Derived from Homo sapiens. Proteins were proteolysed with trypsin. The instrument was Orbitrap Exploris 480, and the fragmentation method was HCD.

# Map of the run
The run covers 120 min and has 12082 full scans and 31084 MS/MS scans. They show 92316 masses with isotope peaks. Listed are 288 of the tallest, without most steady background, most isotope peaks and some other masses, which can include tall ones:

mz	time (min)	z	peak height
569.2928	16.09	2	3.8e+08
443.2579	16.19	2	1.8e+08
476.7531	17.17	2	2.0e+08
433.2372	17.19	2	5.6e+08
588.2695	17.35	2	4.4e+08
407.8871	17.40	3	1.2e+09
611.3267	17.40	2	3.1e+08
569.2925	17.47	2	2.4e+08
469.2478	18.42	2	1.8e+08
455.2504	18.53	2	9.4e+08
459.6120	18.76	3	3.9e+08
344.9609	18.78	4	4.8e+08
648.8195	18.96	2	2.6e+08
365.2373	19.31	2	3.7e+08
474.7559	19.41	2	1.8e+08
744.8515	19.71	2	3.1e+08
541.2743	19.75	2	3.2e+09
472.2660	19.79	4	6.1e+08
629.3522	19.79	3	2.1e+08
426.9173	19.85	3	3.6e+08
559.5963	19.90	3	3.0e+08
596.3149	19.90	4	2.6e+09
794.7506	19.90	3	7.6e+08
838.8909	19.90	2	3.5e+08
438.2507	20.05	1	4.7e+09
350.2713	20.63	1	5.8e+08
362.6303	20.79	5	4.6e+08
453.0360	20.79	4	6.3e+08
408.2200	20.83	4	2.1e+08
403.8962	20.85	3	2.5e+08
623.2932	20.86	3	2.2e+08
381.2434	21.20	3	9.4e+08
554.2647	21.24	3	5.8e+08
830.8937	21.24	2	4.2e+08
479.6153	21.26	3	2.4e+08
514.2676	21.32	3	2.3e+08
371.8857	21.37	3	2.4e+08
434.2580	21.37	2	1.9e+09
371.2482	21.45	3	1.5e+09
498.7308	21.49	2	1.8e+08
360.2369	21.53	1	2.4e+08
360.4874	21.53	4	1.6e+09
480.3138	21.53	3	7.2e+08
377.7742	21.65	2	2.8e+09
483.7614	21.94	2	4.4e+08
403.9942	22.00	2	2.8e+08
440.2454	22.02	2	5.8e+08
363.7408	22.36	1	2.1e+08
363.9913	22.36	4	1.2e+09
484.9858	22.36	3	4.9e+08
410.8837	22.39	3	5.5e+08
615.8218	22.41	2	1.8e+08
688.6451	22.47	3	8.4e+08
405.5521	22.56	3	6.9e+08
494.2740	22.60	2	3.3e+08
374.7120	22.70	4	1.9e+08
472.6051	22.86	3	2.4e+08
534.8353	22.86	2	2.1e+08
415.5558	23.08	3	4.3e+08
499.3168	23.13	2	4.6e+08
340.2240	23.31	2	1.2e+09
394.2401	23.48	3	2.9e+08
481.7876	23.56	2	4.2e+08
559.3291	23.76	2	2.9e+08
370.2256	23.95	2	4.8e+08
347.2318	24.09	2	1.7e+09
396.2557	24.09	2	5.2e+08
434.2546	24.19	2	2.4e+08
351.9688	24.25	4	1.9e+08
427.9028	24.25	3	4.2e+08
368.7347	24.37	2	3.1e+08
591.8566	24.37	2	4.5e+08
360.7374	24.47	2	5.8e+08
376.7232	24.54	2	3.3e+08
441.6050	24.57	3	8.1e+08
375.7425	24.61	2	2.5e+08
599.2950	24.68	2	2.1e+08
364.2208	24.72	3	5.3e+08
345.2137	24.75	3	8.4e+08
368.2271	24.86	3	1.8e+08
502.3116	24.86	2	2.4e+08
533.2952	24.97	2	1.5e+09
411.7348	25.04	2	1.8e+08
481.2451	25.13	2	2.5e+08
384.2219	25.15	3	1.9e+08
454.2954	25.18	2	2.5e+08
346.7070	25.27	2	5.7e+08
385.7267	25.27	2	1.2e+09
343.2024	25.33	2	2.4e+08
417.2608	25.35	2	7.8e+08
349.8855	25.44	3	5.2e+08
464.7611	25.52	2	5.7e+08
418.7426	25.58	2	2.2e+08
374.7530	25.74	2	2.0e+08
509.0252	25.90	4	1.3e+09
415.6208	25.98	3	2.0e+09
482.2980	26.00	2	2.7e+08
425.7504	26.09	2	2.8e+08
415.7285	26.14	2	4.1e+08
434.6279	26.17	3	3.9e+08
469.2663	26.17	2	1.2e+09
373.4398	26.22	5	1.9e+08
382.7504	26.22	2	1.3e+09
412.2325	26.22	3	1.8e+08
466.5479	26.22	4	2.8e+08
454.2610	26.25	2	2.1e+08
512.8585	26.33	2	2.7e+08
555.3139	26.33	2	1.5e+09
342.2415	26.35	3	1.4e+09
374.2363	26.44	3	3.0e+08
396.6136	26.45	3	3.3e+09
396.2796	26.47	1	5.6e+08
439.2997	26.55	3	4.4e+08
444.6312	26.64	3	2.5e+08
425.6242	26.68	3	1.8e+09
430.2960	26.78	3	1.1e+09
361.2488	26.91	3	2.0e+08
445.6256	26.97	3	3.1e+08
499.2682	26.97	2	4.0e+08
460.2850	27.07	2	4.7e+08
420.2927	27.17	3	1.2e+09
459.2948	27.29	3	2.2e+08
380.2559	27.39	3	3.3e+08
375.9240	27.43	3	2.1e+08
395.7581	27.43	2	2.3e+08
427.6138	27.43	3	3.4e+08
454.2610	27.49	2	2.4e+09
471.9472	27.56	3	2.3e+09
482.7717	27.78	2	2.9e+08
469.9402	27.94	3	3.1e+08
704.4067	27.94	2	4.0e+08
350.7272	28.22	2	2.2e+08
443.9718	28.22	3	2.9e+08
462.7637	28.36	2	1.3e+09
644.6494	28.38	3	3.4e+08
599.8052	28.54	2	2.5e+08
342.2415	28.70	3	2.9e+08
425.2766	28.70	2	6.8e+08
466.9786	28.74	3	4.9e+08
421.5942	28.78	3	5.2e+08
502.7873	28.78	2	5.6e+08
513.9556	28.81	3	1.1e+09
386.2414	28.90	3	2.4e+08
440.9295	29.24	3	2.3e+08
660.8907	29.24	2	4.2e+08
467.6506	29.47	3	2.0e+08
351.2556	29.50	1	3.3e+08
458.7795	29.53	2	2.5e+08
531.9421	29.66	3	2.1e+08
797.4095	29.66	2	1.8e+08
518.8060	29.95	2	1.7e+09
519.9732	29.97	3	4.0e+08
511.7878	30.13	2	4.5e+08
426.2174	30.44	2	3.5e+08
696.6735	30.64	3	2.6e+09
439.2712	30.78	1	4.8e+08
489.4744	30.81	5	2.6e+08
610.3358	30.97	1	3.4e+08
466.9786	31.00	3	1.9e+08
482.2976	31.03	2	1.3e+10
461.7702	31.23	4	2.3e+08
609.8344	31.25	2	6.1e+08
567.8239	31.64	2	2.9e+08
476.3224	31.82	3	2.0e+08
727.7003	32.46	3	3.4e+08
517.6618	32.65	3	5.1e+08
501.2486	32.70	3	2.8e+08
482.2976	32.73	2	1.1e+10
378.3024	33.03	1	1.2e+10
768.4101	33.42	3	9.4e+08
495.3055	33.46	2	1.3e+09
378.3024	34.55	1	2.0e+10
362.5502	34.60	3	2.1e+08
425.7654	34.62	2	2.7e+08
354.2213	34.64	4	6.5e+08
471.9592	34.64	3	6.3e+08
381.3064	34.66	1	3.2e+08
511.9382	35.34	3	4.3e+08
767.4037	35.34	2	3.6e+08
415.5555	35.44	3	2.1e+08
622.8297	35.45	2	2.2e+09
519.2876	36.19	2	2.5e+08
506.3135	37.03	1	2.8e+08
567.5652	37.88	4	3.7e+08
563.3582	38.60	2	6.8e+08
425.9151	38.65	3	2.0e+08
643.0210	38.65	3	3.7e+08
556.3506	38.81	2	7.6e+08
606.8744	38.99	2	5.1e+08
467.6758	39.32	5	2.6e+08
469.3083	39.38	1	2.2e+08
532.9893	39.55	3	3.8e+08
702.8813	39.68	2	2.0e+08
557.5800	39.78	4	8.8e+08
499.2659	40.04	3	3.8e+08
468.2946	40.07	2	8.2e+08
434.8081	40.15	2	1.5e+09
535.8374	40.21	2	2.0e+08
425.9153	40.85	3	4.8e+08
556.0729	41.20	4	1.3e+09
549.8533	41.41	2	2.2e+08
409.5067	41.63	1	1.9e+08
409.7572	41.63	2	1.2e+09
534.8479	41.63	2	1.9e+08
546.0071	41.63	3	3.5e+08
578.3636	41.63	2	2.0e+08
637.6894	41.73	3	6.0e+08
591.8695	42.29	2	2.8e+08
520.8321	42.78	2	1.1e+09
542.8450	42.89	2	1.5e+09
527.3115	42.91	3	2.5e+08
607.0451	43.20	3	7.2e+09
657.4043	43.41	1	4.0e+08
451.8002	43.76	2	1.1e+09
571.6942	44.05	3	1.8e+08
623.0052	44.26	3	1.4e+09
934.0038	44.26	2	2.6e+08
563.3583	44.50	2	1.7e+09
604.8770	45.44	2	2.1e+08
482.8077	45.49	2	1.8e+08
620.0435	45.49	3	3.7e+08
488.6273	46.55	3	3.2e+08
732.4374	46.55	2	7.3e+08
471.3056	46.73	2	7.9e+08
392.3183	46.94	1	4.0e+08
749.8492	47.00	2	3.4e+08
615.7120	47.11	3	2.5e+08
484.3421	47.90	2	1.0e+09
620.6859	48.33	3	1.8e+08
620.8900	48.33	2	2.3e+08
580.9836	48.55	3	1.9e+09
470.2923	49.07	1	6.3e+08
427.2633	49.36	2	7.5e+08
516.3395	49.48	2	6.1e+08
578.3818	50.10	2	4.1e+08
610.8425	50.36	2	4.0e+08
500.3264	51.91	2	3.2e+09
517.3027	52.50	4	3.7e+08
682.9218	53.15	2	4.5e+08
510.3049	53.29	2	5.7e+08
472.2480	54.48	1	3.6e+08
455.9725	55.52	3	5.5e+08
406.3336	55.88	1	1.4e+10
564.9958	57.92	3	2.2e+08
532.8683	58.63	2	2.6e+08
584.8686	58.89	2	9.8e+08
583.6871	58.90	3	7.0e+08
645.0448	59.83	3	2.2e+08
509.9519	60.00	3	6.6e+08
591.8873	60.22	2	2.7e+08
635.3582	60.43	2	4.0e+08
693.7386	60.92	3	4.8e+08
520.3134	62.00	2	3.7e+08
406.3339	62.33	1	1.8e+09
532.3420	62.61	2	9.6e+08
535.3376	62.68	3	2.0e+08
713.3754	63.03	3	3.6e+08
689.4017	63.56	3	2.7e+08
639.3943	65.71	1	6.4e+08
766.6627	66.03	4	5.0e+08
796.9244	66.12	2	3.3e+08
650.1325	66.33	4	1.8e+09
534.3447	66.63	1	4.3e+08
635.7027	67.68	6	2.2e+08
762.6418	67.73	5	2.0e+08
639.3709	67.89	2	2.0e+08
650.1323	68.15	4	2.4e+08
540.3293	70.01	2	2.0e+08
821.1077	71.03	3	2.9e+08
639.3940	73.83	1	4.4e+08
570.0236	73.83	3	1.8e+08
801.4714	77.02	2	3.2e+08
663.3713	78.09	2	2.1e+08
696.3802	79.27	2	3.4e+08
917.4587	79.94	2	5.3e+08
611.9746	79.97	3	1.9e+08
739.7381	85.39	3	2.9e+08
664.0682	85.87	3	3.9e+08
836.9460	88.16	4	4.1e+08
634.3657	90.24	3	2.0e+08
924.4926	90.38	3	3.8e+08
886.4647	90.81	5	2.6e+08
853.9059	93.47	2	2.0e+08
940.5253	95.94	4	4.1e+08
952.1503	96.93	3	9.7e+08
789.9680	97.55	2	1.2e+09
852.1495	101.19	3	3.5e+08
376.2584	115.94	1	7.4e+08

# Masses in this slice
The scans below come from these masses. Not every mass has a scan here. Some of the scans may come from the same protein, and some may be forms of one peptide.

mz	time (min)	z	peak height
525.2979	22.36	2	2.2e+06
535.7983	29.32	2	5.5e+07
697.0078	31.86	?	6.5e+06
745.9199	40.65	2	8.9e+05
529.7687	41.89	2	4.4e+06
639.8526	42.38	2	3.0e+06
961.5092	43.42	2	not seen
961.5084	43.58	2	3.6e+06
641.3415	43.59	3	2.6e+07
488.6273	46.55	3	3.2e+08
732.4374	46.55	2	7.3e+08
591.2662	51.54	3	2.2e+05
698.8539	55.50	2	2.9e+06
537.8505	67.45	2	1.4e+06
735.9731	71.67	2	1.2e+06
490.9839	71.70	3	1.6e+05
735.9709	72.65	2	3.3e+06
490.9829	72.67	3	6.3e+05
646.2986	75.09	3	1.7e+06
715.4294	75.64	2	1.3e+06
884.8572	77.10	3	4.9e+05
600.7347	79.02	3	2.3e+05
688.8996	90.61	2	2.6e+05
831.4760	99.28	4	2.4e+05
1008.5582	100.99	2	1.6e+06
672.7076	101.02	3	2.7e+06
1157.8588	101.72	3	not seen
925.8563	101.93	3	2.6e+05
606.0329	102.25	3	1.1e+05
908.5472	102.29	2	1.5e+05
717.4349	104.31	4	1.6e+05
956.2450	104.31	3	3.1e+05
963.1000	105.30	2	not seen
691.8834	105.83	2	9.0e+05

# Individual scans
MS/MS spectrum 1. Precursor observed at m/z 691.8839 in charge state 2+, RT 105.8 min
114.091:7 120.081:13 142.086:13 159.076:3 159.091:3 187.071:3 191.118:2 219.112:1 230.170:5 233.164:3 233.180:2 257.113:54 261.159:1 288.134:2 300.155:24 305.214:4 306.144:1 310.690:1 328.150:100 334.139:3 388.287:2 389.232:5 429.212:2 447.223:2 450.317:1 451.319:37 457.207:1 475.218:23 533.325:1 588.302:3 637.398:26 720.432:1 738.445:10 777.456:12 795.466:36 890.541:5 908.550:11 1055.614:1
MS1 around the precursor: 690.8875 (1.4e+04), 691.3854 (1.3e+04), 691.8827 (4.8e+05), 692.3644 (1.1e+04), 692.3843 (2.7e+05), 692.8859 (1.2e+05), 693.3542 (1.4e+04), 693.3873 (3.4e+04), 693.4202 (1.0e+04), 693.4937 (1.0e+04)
Candidate: [+42.0106]-VDAFLGTWK[+304.2071]
Certainty: high
Source protein: Fatty acid-binding protein, heart (FABP3, P05413)
Fragment assignments: 328.150 [b3], 257.113 [b2], 451.319 [y1], 795.466 [y4], 637.398 [y2], 300.155 [a3], 475.218 [b4], 142.086 [b1], 120.081 [F immonium], 777.456 [y4-H2O], 908.550 [y5], 738.445 [y3], 114.091 [a1], 389.232 [y4-H2O^2], 890.541 [y5-H2O], 305.214 [cleaved tag], 187.071 [int(DA)], 233.164 [int(FL-CO)], 159.076 [int(GT)], 334.139 [int(DAF)], 588.302 [b5], 159.091 [W immonium], 191.118 [int(AF-CO)], 288.134 [int(TW)], 447.223 [a4], 261.159 [int(FL)], 219.112 [int(AF)], 1055.614 [y6], 720.432 [y3-H2O], 457.207 [b4-H2O]

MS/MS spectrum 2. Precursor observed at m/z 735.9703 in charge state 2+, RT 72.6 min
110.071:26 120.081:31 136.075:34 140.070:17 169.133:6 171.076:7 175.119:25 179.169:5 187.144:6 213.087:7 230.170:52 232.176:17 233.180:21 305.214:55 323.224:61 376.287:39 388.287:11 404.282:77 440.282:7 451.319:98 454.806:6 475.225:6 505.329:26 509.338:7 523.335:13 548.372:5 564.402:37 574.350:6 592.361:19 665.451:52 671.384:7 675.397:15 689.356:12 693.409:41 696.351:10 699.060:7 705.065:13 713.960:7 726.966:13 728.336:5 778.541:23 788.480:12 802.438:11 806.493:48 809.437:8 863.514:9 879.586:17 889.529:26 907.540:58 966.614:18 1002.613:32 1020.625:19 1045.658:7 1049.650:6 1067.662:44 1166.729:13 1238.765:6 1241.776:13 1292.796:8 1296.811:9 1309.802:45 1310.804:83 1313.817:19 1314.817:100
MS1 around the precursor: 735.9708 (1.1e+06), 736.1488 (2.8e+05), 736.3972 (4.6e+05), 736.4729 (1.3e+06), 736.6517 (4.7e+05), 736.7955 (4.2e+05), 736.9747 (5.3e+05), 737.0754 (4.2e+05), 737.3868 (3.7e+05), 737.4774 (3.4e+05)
Candidate: [+304.2071]-VTSTLTIK[+304.2071]
Certainty: high
Source protein: Immunoglobulin heavy constant mu (IGHM, P01871) (or a close relative)
Fragment assignments: 451.319 [y1], 404.282 [b1], 907.540 [b6], 305.214 [cleaved tag], 665.451 [y3], 806.493 [b5], 1067.662 [y7], 693.409 [b4], 376.287 [a1], 564.402 [y2], 1002.613 [b7-H2O], 889.529 [b6-H2O], 505.329 [b2], 778.541 [y4], 592.361 [b3], 1020.625 [b7], 966.614 [y6], 879.586 [y5], 675.397 [b4-H2O], 726.966 [precursor-H2O^2], 788.480 [b5-H2O], 574.350 [b3-H2O], 1049.650 [y7-H2O]

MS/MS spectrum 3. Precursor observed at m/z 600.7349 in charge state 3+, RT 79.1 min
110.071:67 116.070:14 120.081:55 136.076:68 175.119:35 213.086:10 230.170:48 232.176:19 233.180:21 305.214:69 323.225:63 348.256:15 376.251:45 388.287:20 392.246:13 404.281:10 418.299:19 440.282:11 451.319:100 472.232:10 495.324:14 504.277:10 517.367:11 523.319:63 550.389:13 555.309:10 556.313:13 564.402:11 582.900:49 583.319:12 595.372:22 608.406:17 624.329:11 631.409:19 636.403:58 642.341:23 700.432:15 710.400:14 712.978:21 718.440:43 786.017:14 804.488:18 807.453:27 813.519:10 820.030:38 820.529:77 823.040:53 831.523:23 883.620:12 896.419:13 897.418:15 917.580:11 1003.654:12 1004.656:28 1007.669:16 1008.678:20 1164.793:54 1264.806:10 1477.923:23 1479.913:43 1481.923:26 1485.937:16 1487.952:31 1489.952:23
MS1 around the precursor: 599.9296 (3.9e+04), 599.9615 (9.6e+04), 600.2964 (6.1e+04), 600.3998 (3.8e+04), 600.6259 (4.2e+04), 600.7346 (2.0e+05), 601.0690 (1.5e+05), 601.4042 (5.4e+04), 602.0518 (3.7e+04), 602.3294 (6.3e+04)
Candidate: [+304.2071]-AFLPALK[+304.2071]K[+304.2071]
Certainty: high
Source protein: Protein 4.2 (EPB42, P16452)
Fragment assignments: 451.319 [y1], 305.214 [cleaved tag], 523.319 [b2], 636.403 [b3], 120.081 [F immonium], 1164.793 [y5], 582.900 [y5^2], 376.251 [b1], 712.978 [y7^2], 804.488 [b5], 608.406 [a3], 348.256 [a1], 495.324 [a2], 883.620 [y2], 917.580 [b6]

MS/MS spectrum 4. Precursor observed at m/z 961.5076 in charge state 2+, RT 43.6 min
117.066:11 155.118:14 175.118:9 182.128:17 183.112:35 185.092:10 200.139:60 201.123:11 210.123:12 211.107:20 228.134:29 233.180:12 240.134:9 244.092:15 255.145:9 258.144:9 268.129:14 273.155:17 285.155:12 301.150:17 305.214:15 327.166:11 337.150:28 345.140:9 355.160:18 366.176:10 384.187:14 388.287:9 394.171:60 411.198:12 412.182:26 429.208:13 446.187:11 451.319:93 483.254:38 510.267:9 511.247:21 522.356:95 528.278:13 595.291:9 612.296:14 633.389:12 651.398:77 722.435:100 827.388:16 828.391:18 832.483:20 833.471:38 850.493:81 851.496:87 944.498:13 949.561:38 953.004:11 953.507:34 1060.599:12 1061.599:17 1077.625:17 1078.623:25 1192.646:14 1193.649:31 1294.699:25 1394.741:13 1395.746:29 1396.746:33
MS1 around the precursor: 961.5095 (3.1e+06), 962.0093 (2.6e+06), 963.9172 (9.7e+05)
Candidate: QVGSGVTTDQVQAEAK[+304.2071]
Certainty: high
Source protein: Immunoglobulin heavy constant mu (IGHM, P01871) (or a close relative)
Fragment assignments: 722.435 [y4], 522.356 [y2], 451.319 [y1], 851.496 [y5 M+1], 850.493 [y5], 651.398 [y3], 200.139 [a2], 833.471 [y5-NH3], 949.561 [y6], 183.112 [int(VT-H2O)], 228.134 [b2], 412.182 [b5-NH3], 511.247 [b6-NH3], 211.107 [b2-NH3], 832.483 [y5-H2O], 355.160 [b4-NH3], 1077.625 [y7], 301.150 [int(VGSG)], 827.388 [b9-H2O], 305.214 [cleaved tag], 244.092 [int(DQ)], 612.296 [b7-NH3], 268.129 [b3-NH3], 1192.646 [y8], 528.278 [b6], 1394.741 [y10], 429.208 [b5], 210.123 [b2-H2O], 285.155 [b3], 411.198 [b5-H2O], 1060.599 [y7-NH3], 633.389 [y3-H2O], 446.187 [int(TTDQ)], 201.123 [int(VT)], 953.004 [precursor-NH3^2], 240.134 [int(GVT-H2O)], 510.267 [b6-H2O], 345.140 [int(TDQ)], 258.144 [int(GVT)]

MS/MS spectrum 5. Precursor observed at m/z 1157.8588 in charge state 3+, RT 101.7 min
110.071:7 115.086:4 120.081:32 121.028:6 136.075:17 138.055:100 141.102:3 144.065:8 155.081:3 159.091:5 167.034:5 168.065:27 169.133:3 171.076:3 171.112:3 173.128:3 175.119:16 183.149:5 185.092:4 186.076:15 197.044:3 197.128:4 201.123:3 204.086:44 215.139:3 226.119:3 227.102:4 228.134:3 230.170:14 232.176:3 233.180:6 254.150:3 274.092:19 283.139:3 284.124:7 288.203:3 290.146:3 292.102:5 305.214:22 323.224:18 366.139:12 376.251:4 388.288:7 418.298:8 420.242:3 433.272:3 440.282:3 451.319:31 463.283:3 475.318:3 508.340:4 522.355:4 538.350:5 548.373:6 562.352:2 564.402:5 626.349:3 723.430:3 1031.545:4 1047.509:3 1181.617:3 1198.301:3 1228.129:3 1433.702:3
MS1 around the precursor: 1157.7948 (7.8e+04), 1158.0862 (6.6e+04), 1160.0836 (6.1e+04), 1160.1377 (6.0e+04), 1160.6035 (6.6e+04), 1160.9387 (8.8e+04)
Candidate: unknown

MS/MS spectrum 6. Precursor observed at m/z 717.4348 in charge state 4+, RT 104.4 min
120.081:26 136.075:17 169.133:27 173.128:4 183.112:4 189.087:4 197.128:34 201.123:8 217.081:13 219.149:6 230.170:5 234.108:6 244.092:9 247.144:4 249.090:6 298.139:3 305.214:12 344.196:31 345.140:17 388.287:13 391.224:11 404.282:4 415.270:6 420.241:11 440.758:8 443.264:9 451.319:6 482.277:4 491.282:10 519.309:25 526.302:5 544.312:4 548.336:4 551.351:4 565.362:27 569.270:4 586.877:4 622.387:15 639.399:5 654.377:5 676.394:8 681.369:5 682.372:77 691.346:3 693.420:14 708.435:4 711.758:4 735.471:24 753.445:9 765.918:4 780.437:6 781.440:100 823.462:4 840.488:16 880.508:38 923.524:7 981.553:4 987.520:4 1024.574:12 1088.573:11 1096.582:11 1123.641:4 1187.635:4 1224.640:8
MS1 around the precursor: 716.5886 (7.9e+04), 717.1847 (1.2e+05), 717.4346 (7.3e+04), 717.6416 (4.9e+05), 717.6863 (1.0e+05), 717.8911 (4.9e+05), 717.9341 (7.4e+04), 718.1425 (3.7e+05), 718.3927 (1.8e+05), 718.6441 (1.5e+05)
Candidate: [+304.2071]-VFAIPPSFASIFLTK[+304.2071]STK[+304.2071]
Certainty: fairly high
Source protein: Immunoglobulin heavy constant mu (IGHM, P01871) (or a close relative)
Fragment assignments: 120.081 [F immonium], 735.471 [b4], 622.387 [b3], 305.214 [cleaved tag], 451.319 [y1], 639.399 [y3], 551.351 [b2], 586.877 [y5^2], 708.435 [y7-NH3^2], 404.282 [b1]

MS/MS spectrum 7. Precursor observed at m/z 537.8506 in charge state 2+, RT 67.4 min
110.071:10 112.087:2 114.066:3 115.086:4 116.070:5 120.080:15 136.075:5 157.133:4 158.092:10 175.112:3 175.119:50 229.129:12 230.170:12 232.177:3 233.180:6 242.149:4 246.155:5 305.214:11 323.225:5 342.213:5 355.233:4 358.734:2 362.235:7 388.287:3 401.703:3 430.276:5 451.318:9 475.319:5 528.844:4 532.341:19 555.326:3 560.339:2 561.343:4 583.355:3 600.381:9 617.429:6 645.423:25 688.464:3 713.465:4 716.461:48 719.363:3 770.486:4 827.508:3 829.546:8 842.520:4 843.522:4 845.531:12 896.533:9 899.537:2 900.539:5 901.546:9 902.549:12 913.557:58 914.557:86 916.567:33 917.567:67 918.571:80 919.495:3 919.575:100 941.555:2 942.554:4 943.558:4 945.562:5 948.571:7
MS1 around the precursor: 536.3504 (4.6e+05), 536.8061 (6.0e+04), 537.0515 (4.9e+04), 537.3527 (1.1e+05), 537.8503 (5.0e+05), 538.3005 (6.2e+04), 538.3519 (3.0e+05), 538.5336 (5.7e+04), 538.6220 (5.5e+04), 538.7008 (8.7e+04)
Candidate: [+304.2071]-GIGLAIAR
Certainty: high
Source protein: Carbonyl reductase [NADPH] 3 (CBR3, O75828)
Fragment assignments: 175.119 [y1], 716.461 [b5], 645.423 [b4], 532.341 [b3], 229.129 [y2-NH3], 305.214 [cleaved tag], 158.092 [y1-NH3], 600.381 [y6], 829.546 [b6], 362.235 [b1], 617.429 [a4], 342.213 [y3-NH3], 430.276 [y4], 246.155 [y2], 475.319 [b2], 713.465 [y7], 355.233 [int(IGLA)], 242.149 [int(GLA)], 528.844 [precursor-H2O^2], 688.464 [a5], 583.355 [y6-NH3], 112.087 [R-NH3 immonium]

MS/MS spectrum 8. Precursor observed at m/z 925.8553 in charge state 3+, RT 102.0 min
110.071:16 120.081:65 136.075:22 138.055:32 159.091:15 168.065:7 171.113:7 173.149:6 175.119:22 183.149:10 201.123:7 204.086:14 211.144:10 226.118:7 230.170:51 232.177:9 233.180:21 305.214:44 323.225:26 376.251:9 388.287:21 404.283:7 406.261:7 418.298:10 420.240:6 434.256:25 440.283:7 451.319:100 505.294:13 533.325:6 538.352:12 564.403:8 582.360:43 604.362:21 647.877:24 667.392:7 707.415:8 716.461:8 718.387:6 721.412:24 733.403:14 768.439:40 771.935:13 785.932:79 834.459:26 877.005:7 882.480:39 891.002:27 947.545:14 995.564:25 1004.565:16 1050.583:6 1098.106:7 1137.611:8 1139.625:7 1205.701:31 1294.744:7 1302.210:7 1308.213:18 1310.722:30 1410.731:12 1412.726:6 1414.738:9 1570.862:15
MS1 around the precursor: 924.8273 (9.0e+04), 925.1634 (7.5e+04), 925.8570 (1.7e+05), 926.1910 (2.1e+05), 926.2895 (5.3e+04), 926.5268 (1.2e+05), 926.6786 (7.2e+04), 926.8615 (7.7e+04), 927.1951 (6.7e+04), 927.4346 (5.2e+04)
Candidate: [+304.2071]-EAVEK[+304.2071]EFEPLLNWMK[+304.2071]
Certainty: high
Source protein: Endoplasmin (HSP90B1, P14625)
Fragment assignments: 451.319 [y1], 785.932 [b8^2], 120.081 [F immonium], 305.214 [cleaved tag], 582.360 [y2], 768.439 [y3], 882.480 [y4], 1205.701 [y7], 891.002 [b10^2], 834.459 [b9^2], 995.564 [y5], 434.256 [b1], 721.412 [b7^2], 647.877 [b6^2], 604.362 [b3], 1004.565 [b12^2], 1570.862 [b8], 159.091 [W immonium], 733.403 [b4], 947.545 [b11^2], 505.294 [b2], 183.149 [int(PL-CO)], 211.144 [int(PL)], 406.261 [a1], 1294.744 [b6], 171.113 [int(AV)]

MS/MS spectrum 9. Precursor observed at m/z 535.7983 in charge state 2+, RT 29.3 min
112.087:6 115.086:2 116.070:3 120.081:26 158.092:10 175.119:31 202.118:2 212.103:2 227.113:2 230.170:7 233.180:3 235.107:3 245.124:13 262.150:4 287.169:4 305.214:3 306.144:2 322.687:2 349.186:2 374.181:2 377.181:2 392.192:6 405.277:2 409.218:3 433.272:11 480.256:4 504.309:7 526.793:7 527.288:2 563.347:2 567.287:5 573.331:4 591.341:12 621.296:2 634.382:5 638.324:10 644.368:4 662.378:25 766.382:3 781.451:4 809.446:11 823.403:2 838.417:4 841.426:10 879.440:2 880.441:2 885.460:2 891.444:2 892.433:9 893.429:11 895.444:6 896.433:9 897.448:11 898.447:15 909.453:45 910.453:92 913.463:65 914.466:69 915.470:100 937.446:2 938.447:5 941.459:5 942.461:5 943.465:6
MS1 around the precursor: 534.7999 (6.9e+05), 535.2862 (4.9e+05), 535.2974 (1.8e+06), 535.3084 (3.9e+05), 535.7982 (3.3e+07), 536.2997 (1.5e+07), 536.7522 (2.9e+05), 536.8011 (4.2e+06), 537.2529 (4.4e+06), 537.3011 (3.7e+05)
Candidate: [+304.2071]-QASAFSR
Certainty: high
Source protein: Transforming growth factor-beta-induced protein ig-h3 (TGFBI, Q15582)
Fragment assignments: 175.119 [y1], 120.081 [F immonium], 662.378 [b4], 245.124 [y2-NH3], 591.341 [b3], 809.446 [b5], 433.272 [b1], 638.324 [y6], 158.092 [y1-NH3], 526.793 [precursor-H2O^2], 504.309 [b2], 392.192 [y3-NH3], 112.087 [R-NH3 immonium], 634.382 [a4], 567.287 [y5], 262.150 [y2], 573.331 [b3-H2O], 644.368 [b4-H2O], 480.256 [y4], 781.451 [a5], 409.218 [y3], 305.214 [cleaved tag], 405.277 [a1], 306.144 [int(SAF)], 527.288 [precursor-NH3^2], 621.296 [y6-NH3], 377.181 [int(ASAF)], 563.347 [a3]

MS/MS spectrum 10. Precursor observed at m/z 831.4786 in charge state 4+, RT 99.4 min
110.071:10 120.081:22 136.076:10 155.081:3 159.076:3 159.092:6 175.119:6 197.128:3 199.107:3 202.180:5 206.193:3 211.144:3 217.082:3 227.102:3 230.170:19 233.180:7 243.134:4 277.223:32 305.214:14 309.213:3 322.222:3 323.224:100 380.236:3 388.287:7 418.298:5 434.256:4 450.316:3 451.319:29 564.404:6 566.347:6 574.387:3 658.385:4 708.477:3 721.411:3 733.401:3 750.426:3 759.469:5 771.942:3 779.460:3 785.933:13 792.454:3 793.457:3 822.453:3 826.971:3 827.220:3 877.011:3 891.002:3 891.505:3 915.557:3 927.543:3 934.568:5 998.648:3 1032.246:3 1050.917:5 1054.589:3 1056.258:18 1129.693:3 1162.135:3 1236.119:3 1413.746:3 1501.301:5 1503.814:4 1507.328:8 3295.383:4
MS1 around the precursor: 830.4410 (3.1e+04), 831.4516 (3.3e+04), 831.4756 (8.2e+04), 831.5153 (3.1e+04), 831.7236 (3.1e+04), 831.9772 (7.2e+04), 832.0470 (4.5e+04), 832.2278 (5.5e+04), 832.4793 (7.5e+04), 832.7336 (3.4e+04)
Compared with scan 8, the neutral mass is about 547.34 Da heavier. The peaks in common include that scan's b1, b4, b7^2, b8^2, b10^2 and y1. Moved by the same mass: scan 8's y2 to 1129.693 (y4 here).
Candidate: [+304.2071]-EAVEK[+304.2071]EFEPLLNWMK[+304.2071]DK[+304.2071]
Certainty: high
Source protein: Endoplasmin (HSP90B1, P14625)
Fragment assignments: 451.319 [y1], 120.081 [F immonium], 305.214 [cleaved tag], 785.933 [b8^2], 566.347 [y2], 159.092 [W immonium], 434.256 [b1], 658.385 [y5^2], 891.505 [b10^2 M+1], 771.942 [y7^2], 733.401 [b4], 750.426 [int(WMK[+304.2071])], 877.011 [y9^2], 1129.693 [y4], 721.411 [b7^2], 826.971 [precursor-H2O^4], 998.648 [y3], 891.002 [b10^2], 827.220 [precursor-NH3^4]

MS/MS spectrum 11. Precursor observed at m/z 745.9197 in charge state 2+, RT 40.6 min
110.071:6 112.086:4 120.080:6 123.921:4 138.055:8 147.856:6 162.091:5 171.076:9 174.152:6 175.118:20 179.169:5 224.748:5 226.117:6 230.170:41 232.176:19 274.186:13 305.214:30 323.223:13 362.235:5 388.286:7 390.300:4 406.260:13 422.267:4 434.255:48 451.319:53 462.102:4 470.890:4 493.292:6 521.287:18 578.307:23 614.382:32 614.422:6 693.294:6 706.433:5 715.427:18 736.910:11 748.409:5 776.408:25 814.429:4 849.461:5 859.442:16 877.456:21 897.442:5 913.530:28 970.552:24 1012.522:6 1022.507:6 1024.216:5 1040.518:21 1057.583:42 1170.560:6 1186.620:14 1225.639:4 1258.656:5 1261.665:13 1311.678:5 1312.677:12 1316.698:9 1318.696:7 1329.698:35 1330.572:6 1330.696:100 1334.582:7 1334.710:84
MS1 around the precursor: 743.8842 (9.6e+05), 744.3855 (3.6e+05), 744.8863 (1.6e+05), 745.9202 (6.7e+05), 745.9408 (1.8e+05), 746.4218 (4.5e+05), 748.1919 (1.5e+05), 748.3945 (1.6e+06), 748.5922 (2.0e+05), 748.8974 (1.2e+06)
Candidate: [+304.2071]-ESGPTTYK[+304.2071]
Certainty: high
Source protein: Immunoglobulin heavy constant mu (IGHM, P01871) (or a close relative)
Fragment assignments: 451.319 [y1], 434.255 [b1], 1057.583 [y7], 614.382 [y2], 305.214 [cleaved tag], 913.530 [y5], 776.408 [b5], 970.552 [y6], 578.307 [b3], 877.456 [b6], 1040.518 [b7], 715.427 [y3], 521.287 [b2], 859.442 [b6-H2O], 406.260 [a1], 736.910 [precursor-H2O^2], 1022.507 [b7-H2O], 1012.522 [a7], 493.292 [a2], 748.409 [a5], 849.461 [a6]

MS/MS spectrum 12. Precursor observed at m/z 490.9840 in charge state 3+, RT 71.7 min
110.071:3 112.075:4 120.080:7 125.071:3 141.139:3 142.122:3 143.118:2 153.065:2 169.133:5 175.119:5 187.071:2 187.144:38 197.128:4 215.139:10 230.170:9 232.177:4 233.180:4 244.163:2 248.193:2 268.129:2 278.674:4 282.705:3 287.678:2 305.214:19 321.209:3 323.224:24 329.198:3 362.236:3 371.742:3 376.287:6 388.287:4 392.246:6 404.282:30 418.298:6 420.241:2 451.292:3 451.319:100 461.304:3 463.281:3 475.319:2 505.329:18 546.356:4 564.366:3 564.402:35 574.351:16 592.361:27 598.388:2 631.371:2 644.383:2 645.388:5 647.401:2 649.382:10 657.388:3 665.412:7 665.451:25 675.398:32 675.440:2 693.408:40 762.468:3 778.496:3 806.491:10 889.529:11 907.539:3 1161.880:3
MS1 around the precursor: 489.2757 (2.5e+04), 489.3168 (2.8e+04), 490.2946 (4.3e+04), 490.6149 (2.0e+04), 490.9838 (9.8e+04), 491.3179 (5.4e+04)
The same neutral mass as scan 2, at another charge. Recurring here: scan 2's b2, b3, b4, b5, b6, y1, y2 and y3.
Candidate: [+304.2071]-VTSTLTIK[+304.2071]
Certainty: high
Source protein: Immunoglobulin heavy constant mu (IGHM, P01871) (or a close relative)
Fragment assignments: 451.319 [y1], 693.408 [b4], 187.144 [int(TL-CO)], 564.402 [y2], 675.398 [b4-H2O], 404.282 [b1], 592.361 [b3], 665.451 [y3], 305.214 [cleaved tag], 505.329 [b2], 574.351 [b3-H2O], 889.529 [b6-H2O], 215.139 [int(TL)], 806.491 [b5], 665.412 [a4], 376.287 [a1], 197.128 [int(TL-H2O)], 564.366 [a3], 778.496 [a5], 282.705 [y2^2], 907.539 [b6]

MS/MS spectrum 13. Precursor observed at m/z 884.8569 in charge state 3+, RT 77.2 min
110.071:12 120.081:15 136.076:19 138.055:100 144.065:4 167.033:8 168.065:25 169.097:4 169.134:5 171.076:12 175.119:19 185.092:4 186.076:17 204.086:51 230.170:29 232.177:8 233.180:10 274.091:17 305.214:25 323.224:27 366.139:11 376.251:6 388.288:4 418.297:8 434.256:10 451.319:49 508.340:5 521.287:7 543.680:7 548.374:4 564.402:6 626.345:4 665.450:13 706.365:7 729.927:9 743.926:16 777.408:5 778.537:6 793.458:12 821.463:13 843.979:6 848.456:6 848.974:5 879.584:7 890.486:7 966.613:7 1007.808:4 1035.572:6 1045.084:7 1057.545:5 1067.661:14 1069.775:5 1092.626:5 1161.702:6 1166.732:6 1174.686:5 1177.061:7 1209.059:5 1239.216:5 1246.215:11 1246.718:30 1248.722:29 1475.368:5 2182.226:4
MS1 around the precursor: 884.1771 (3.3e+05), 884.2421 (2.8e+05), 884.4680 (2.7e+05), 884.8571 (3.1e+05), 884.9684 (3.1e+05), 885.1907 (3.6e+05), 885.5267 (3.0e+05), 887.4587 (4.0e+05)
Candidate: unknown

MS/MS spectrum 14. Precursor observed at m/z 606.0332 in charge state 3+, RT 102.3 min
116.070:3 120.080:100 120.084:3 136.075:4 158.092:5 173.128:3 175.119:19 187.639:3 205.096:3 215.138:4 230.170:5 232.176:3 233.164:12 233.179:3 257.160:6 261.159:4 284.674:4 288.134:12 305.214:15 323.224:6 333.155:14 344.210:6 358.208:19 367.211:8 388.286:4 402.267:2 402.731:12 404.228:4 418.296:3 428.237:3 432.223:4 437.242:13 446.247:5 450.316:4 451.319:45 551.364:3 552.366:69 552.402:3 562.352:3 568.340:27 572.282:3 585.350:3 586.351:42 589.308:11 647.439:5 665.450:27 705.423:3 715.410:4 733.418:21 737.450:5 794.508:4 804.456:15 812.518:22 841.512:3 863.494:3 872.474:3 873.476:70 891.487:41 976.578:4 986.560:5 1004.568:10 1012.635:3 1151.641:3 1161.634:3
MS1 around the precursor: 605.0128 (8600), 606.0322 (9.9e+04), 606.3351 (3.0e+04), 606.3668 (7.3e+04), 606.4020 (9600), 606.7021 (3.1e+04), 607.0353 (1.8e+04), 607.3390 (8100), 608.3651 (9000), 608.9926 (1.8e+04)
Candidate: [+304.2071]-PPSFASIFLTK[+304.2071]
Certainty: high
Source protein: Immunoglobulin heavy constant mu (IGHM, P01871) (or a close relative)
Fragment assignments: 120.080 [F immonium], 873.476 [b6-H2O], 552.366 [y2], 451.319 [y1], 586.351 [b3], 891.487 [b6], 568.340 [b3-H2O], 665.450 [y3], 812.518 [y4], 733.418 [b4], 305.214 [cleaved tag], 804.456 [b5], 233.164 [int(IF-CO)], 1004.568 [b7], 647.439 [y3-H2O], 986.560 [b7-H2O], 715.410 [b4-H2O], 215.138 [int(LT)], 794.508 [y4-H2O], 976.578 [a7], 261.159 [int(IF)], 1012.635 [y6], 863.494 [a6], 1151.641 [b8], 705.423 [a4], 402.267 [b1]

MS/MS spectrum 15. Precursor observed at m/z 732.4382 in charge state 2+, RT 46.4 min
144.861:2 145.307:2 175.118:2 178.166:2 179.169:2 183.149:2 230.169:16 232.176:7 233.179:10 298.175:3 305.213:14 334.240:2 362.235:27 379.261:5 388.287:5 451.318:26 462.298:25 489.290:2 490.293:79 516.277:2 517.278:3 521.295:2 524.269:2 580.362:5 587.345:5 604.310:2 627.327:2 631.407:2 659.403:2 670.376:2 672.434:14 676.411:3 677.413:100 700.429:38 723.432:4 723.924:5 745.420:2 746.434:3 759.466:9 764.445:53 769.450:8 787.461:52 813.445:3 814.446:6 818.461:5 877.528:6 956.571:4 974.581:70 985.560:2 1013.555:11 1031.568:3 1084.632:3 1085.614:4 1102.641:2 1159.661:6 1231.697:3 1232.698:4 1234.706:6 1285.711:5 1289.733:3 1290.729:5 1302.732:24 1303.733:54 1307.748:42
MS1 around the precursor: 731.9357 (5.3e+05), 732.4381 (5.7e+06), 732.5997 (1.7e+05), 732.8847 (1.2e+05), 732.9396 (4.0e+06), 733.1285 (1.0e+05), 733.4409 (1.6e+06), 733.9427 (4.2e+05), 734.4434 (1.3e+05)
Candidate: [+304.2071]-GQPLSPEK[+304.2071]
Certainty: high
Source protein: Immunoglobulin heavy constant mu (IGHM, P01871)
Fragment assignments: 677.413 [y3], 490.293 [b2], 974.581 [y6], 764.445 [y4], 787.461 [b5], 700.429 [b4], 362.235 [b1], 451.318 [y1], 462.298 [a2], 305.213 [cleaved tag], 672.434 [a4], 1013.555 [b7], 759.466 [a5], 769.450 [b5-H2O], 877.528 [y5], 587.345 [b3], 723.924 [precursor-NH3^2], 580.362 [y2], 1085.614 [y7-NH3], 956.571 [y6-H2O], 723.432 [precursor-H2O^2], 746.434 [y4-H2O], 298.175 [int(PLS)], 1084.632 [y7-H2O], 524.269 [int(PLSPE)], 659.403 [y3-H2O], 1102.641 [y7], 985.560 [a7], 334.240 [a1]

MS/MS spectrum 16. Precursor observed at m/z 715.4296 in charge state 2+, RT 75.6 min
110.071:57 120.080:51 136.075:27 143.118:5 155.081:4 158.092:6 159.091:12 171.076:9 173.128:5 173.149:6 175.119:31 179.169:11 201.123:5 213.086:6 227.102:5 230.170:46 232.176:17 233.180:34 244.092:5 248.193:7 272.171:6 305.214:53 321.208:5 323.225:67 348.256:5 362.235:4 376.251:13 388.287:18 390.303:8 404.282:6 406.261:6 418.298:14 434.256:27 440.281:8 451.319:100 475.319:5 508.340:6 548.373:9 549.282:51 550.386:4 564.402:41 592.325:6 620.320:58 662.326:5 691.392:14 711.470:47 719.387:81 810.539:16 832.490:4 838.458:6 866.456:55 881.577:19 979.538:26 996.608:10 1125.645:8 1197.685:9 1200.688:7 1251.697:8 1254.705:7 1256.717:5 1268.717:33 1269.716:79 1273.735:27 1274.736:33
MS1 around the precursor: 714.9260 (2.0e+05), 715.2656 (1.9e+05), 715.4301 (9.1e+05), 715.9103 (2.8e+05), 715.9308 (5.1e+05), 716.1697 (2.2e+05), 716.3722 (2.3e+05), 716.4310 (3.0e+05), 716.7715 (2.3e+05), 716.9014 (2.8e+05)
Candidate: [+304.2071]-EDAVFLK[+304.2071]
Certainty: high
Source protein: Protein 4.2 (EPB42, P16452)
Fragment assignments: 451.319 [y1], 719.387 [b4], 620.320 [b3], 866.456 [b5], 305.214 [cleaved tag], 120.080 [F immonium], 549.282 [b2], 711.470 [y3], 564.402 [y2], 434.256 [b1], 979.538 [b6], 881.577 [y5], 810.539 [y4], 691.392 [a4], 996.608 [y6], 406.261 [a1], 838.458 [a5], 592.325 [a3]

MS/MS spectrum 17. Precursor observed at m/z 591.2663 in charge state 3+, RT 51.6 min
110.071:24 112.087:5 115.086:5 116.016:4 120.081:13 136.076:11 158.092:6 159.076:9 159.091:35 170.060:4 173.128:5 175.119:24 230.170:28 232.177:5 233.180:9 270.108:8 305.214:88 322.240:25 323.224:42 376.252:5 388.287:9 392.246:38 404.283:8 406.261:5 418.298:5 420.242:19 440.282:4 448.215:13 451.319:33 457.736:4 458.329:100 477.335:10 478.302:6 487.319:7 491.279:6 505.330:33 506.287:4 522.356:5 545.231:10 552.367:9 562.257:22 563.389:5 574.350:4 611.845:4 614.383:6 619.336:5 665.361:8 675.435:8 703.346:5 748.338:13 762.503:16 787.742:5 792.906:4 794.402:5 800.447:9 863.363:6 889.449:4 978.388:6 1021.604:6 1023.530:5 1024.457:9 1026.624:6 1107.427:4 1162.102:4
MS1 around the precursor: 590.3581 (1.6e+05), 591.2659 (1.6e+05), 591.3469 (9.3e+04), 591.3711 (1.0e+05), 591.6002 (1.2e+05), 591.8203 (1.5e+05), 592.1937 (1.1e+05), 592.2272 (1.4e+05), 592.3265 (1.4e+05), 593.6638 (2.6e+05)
Candidate: [+304.2071]-SIC[+57.0215]EDDWNSGER
Certainty: high
Source protein: Immunoglobulin heavy constant mu (IGHM, P01871)
Fragment assignments: 305.214 [cleaved tag], 392.246 [b1], 159.091 [W immonium], 505.330 [b2], 175.119 [y1], 562.257 [y5], 748.338 [y6], 448.215 [y4], 545.231 [y5-NH3], 477.335 [a2], 1024.457 [b6], 665.361 [b3], 487.319 [b2-H2O], 158.092 [y1-NH3], 978.388 [y8], 863.363 [y7], 112.087 [R-NH3 immonium], 794.402 [b4], 1107.427 [y9]

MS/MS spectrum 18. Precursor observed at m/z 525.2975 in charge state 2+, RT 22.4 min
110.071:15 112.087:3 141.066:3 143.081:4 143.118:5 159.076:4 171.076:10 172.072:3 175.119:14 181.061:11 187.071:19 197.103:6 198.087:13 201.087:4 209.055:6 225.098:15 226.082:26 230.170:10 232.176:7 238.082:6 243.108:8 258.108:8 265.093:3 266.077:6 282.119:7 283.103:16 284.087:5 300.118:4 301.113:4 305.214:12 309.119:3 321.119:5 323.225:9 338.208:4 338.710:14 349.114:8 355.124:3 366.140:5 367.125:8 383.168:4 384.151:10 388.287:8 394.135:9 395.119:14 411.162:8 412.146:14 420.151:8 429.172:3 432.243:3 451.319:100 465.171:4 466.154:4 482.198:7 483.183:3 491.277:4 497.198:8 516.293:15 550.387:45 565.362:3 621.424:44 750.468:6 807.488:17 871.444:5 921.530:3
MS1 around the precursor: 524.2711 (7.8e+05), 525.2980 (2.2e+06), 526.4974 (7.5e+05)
Candidate: QNGEAVK[+304.2071]
Certainty: high
Source protein: Immunoglobulin heavy constant mu (IGHM, P01871)
Fragment assignments: 451.319 [y1], 550.387 [y2], 621.424 [y3], 226.082 [b2-NH3], 187.071 [int(GE)], 807.488 [y5], 283.103 [b3-NH3], 225.098 [b2-H2O], 516.293 [precursor-H2O^2], 412.146 [b4-NH3], 305.214 [cleaved tag], 258.108 [int(GEA)], 243.108 [b2], 411.162 [b4-H2O], 282.119 [b3-H2O], 482.198 [b5-H2O], 750.468 [y4], 301.113 [int(NGE)], 159.076 [int(GE-CO)], 201.087 [int(EA)], 172.072 [int(NG)], 921.530 [y6], 483.183 [b5-NH3], 429.172 [b4]

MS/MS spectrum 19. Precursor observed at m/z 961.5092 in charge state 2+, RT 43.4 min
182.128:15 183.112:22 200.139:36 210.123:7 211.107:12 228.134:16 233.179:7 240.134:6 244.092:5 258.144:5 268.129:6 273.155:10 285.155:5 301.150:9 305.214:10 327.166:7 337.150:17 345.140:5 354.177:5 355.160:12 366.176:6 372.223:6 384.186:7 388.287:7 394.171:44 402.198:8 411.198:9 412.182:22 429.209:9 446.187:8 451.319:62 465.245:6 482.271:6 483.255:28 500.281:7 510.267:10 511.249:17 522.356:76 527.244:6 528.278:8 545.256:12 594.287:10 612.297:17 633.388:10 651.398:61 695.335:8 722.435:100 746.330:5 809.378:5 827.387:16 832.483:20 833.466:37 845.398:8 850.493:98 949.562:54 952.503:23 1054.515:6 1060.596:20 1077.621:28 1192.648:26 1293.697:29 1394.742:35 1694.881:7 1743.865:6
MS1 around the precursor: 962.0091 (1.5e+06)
The same precursor as scan 4 and at about the same time. Recurring here: scan 4's y2, y3, y4, y5, y6, y7, y8 and y10.
Candidate: QVGSGVTTDQVQAEAK[+304.2071]
Certainty: high
Source protein: Immunoglobulin heavy constant mu (IGHM, P01871) (or a close relative)
Fragment assignments: 722.435 [y4], 850.493 [y5], 522.356 [y2], 451.319 [y1], 651.398 [y3], 949.562 [y6], 833.466 [y5-NH3], 200.139 [a2], 1394.742 [y10], 1293.697 [y9], 1077.621 [y7], 1192.648 [y8], 952.503 [precursor-H2O^2], 412.182 [b5-NH3], 1060.596 [y7-NH3], 832.483 [y5-H2O], 612.297 [b7-NH3], 511.249 [b6-NH3], 228.134 [b2], 827.387 [b9-H2O], 211.107 [b2-NH3], 355.160 [b4-NH3], 633.388 [y3-H2O], 510.267 [b6-H2O], 305.214 [cleaved tag], 301.150 [int(VGSG)], 429.209 [b5], 411.198 [b5-H2O], 446.187 [int(TTDQ)], 845.398 [b9], 528.278 [b6], 210.123 [b2-H2O], 500.281 [a6], 1694.881 [y14], 268.129 [b3-NH3], 240.134 [int(GVT-H2O)], 1054.515 [b11-H2O], 345.140 [int(TDQ)], 285.155 [b3], 258.144 [int(GVT)], 354.177 [b4-H2O], 244.092 [int(DQ)]

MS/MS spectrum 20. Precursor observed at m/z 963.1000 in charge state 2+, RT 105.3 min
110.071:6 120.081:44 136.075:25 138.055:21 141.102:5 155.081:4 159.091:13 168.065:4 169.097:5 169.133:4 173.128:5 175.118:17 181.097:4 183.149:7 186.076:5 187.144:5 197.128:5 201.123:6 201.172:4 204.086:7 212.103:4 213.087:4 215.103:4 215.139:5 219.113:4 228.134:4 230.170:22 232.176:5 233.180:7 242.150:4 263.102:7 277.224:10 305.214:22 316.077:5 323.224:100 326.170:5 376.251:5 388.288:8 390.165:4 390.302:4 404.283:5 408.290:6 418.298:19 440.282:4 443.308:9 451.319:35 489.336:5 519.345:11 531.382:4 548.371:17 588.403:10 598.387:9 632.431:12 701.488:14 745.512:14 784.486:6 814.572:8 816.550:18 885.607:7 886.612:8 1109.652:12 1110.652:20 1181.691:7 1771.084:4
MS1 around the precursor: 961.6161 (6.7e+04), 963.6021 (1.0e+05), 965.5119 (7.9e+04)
Candidate: [+304.2071]-LTLLAPLN[+0.9840]SVFK[+304.2071]
Certainty: fairly high
Source protein: Transforming growth factor-beta-induced protein ig-h3 (TGFBI, Q15582)
Fragment assignments: 120.081 [F immonium], 451.319 [y1], 305.214 [cleaved tag], 418.298 [b1], 816.550 [b5], 745.512 [b4], 1109.652 [y7], 632.431 [b3], 519.345 [b2], 598.387 [y2], 784.486 [y4], 326.170 [int(PLN[+0.9840])], 390.302 [a1]

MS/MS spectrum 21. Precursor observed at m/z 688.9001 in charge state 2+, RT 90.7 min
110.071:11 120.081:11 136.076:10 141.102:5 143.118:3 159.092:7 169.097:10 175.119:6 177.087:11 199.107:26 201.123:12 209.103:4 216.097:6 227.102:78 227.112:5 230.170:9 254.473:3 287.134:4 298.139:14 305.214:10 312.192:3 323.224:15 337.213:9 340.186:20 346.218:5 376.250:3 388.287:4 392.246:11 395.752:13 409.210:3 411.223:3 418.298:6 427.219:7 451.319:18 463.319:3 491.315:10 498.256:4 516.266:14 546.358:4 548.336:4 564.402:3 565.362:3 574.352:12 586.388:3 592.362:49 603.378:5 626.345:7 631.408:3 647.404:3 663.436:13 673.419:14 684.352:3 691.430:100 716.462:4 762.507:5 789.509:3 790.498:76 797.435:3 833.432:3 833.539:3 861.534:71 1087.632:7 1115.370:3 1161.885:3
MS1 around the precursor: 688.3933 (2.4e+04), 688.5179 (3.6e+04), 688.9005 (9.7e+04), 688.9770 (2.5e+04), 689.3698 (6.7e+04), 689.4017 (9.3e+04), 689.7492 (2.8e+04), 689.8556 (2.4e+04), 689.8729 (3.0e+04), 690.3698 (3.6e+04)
Candidate: [+304.2071]-SVTVVAPELSA
Certainty: high
Source protein: Protein 4.2 (EPB42, P16452)
Fragment assignments: 691.430 [b4], 227.102 [int(PE)], 790.498 [b5], 861.534 [b6], 592.362 [b3], 199.107 [int(PE-CO)], 340.186 [int(PEL)], 673.419 [b4-H2O], 298.139 [int(APE)], 516.266 [y5], 663.436 [a4], 574.352 [b3-H2O], 201.123 [int(VT)], 392.246 [b1], 177.087 [y2], 491.315 [b2], 305.214 [cleaved tag], 169.097 [int(AP)], 427.219 [int(PELS)], 1087.632 [b8], 141.102 [int(AP-CO)], 762.507 [a5], 498.256 [y5-H2O], 463.319 [a2], 833.539 [a6], 411.223 [int(APEL)]

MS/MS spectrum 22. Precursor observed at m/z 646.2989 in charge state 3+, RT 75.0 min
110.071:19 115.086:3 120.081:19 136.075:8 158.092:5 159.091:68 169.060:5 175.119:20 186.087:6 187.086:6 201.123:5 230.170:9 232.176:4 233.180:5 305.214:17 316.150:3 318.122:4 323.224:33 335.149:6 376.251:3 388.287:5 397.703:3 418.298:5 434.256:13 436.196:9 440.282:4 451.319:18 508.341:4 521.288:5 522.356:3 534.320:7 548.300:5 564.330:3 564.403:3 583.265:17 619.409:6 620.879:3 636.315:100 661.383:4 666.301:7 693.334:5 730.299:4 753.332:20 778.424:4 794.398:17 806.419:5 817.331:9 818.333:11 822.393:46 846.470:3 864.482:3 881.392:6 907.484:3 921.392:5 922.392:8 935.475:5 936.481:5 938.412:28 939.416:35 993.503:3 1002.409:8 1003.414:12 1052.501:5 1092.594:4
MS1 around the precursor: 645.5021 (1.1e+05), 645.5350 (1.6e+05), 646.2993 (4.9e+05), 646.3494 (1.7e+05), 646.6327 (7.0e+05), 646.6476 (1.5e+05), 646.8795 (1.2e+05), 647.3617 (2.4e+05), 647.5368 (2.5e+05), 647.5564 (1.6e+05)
Candidate: [+304.2071]-ESDWLGQSM[+15.9949]FTC[+57.0215]R
Certainty: high
Source protein: Immunoglobulin heavy constant mu (IGHM, P01871)
Fragment assignments: 636.315 [b3], 159.091 [W immonium], 822.393 [b4], 938.412 [y8-CH4SO], 753.332 [y6-CH4SO], 175.119 [y1], 120.081 [F immonium], 794.398 [a4], 305.214 [cleaved tag], 583.265 [y4], 434.256 [b1], 436.196 [y3], 817.331 [y6], 1002.409 [y8], 666.301 [y5-CH4SO], 335.149 [y2], 881.392 [y7-CH4SO], 186.087 [int(GQ)], 936.481 [b5 M+1], 158.092 [y1-NH3], 935.475 [b5], 521.288 [b2], 318.122 [y2-NH3], 730.299 [y5], 907.484 [a5]

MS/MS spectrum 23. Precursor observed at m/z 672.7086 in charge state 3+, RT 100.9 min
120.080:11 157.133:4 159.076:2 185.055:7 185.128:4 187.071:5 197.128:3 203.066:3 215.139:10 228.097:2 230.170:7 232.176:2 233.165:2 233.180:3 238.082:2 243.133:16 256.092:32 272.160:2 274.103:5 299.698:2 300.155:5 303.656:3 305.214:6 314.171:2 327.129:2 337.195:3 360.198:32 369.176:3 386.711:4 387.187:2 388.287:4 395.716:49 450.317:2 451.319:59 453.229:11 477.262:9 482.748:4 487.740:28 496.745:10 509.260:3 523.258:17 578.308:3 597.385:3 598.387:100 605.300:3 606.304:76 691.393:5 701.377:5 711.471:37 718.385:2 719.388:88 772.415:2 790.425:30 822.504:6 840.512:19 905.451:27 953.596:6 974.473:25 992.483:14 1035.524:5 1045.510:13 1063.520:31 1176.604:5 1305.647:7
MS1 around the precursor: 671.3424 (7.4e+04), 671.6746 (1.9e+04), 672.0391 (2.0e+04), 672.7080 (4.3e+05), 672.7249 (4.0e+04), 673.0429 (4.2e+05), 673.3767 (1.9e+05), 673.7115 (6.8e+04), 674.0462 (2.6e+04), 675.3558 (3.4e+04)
Candidate: [+304.2071]-GDELADSALEIFK[+304.2071]
Certainty: high
Source protein: Transforming growth factor-beta-induced protein ig-h3 (TGFBI, Q15582)
Fragment assignments: 598.387 [y2], 719.388 [b4], 606.304 [b3], 451.319 [y1], 711.471 [y3], 256.092 [int(ADS-H2O)], 1063.520 [b8], 790.425 [b5], 905.451 [b6], 974.473 [b7-H2O], 840.512 [y4], 243.133 [int(EL)], 992.483 [b7], 1045.510 [b8-H2O], 120.080 [F immonium], 215.139 [int(EL-CO)], 477.262 [b2], 1305.647 [b10], 185.055 [int(DS-H2O)], 305.214 [cleaved tag], 953.596 [y5], 822.504 [y4-H2O], 274.103 [int(ADS)], 300.155 [int(LAD)], 1035.524 [a8], 691.393 [a4], 187.071 [int(AD)], 701.377 [b4-H2O], 1176.604 [b9], 157.133 [int(LA-CO)], 185.128 [int(LA)], 203.066 [int(DS)], 578.308 [a3], 299.698 [y2^2], 272.160 [int(SAL)], 159.076 [int(SA)], 314.171 [int(ELA)], 387.187 [int(LADS)], 772.415 [b5-H2O]

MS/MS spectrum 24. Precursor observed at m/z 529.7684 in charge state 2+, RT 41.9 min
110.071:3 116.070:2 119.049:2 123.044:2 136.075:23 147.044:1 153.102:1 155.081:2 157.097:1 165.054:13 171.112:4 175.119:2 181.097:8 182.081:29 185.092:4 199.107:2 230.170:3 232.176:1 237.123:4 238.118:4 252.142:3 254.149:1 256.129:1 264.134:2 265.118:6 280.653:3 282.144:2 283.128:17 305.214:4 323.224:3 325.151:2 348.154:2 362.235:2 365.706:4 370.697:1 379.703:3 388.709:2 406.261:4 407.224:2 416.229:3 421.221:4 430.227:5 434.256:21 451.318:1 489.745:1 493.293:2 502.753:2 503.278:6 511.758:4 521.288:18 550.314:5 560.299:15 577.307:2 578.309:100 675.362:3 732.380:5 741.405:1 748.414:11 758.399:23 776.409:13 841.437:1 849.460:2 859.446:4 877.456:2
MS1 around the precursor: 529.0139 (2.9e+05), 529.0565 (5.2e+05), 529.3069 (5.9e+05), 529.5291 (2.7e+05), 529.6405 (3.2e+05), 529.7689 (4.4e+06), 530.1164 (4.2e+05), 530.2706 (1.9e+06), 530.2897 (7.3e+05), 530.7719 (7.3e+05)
Compared with scan 11, this peptide measures about 432.30 Da lighter. The peaks in common include scan 11's b1, b2, b3, b5 and b6. Moved by the same mass: scan 11's y2 to 182.081 (y1 here), y3 to 283.128 (y2 here).
Candidate: [+304.2071]-ESGPTTY
Certainty: high
Source protein: Immunoglobulin heavy constant mu (IGHM, P01871) (or a close relative)
Fragment assignments: 578.309 [b3], 182.081 [y1], 758.399 [b5-H2O], 136.075 [Y immonium], 434.256 [b1], 521.288 [b2], 283.128 [y2], 560.299 [b3-H2O], 776.409 [b5], 748.414 [a5], 181.097 [int(PT-H2O)], 265.118 [y2-H2O], 503.278 [b2-H2O], 550.314 [a3], 305.214 [cleaved tag], 238.118 [int(GPT-H2O)], 859.446 [b6-H2O], 406.261 [a1], 171.112 [int(PT-CO)], 675.362 [b4], 493.293 [a2], 849.460 [a6], 199.107 [int(PT)], 877.456 [b6], 155.081 [int(GP)], 256.129 [int(GPT)]

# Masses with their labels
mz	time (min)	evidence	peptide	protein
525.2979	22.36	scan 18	QNGEAVK[+304.2071]	IGHM
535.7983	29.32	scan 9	[+304.2071]-QASAFSR	TGFBI
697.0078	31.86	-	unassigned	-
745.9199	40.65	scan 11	[+304.2071]-ESGPTTYK[+304.2071]	IGHM (or a close relative)
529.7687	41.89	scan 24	[+304.2071]-ESGPTTY	IGHM (or a close relative)
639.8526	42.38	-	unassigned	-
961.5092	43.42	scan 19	QVGSGVTTDQVQAEAK[+304.2071]	IGHM (or a close relative)
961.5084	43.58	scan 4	QVGSGVTTDQVQAEAK[+304.2071]	IGHM (or a close relative)
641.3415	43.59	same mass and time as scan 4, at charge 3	QVGSGVTTDQVQAEAK[+304.2071]	IGHM (or a close relative)
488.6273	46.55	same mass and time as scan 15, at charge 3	[+304.2071]-GQPLSPEK[+304.2071]	IGHM
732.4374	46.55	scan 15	[+304.2071]-GQPLSPEK[+304.2071]	IGHM
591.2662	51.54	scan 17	[+304.2071]-SIC[+57.0215]EDDWNSGER	IGHM
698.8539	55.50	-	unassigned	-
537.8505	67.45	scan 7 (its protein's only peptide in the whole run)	[+304.2071]-GIGLAIAR	CBR3 (rests on one peptide)
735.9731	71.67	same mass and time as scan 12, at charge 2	[+304.2071]-VTSTLTIK[+304.2071]	IGHM (or a close relative)
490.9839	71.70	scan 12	[+304.2071]-VTSTLTIK[+304.2071]	IGHM (or a close relative)
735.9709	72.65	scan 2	[+304.2071]-VTSTLTIK[+304.2071]	IGHM (or a close relative)
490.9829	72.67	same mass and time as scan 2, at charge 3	[+304.2071]-VTSTLTIK[+304.2071]	IGHM (or a close relative)
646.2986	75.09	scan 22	[+304.2071]-ESDWLGQSM[+15.9949]FTC[+57.0215]R	IGHM
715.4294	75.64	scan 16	[+304.2071]-EDAVFLK[+304.2071]	EPB42
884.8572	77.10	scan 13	unassigned	-
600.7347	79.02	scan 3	[+304.2071]-AFLPALK[+304.2071]K[+304.2071]	EPB42
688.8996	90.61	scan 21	[+304.2071]-SVTVVAPELSA	EPB42
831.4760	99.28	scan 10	[+304.2071]-EAVEK[+304.2071]EFEPLLNWMK[+304.2071]DK[+304.2071]	HSP90B1
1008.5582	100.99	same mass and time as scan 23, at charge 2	[+304.2071]-GDELADSALEIFK[+304.2071]	TGFBI
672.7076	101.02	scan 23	[+304.2071]-GDELADSALEIFK[+304.2071]	TGFBI
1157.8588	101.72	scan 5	unassigned	-
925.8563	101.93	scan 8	[+304.2071]-EAVEK[+304.2071]EFEPLLNWMK[+304.2071]	HSP90B1
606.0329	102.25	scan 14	[+304.2071]-PPSFASIFLTK[+304.2071]	IGHM (or a close relative)
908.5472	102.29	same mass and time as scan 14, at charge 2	[+304.2071]-PPSFASIFLTK[+304.2071]	IGHM (or a close relative)
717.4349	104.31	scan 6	[+304.2071]-VFAIPPSFASIFLTK[+304.2071]STK[+304.2071]	IGHM (or a close relative)
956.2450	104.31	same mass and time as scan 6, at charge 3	[+304.2071]-VFAIPPSFASIFLTK[+304.2071]STK[+304.2071]	IGHM (or a close relative)
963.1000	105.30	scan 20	[+304.2071]-LTLLAPLN[+0.9840]SVFK[+304.2071]	TGFBI
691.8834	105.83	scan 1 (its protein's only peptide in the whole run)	[+42.0106]-VDAFLGTWK[+304.2071]	FABP3 (rests on one peptide)

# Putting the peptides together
- Scans 2, 4, 6, 11, 12, 14, 15, 17, 18, 19, 22 and 24: 10 peptides of Immunoglobulin heavy constant mu (IGHM, P01871). These scans cover residues 154-198, 224-241, 262-268, 289-300 and 369-376 of its 474 residues. 6 of the peptides could also come from a close relative.
- Scans 3, 16 and 21: 3 peptides of Protein 4.2 (EPB42, P16452). These scans cover residues 51-58, 144-150 and 681-691 of its 691 residues.
- Scans 8 and 10: 2 peptides of Endoplasmin (HSP90B1, P14625). These scans cover residues 609-625 of its 803 residues.
- Scans 9, 20 and 23: 3 peptides of Transforming growth factor-beta-induced protein ig-h3 (TGFBI, Q15582). These scans cover residues 410-421 and 643-662 of its 683 residues.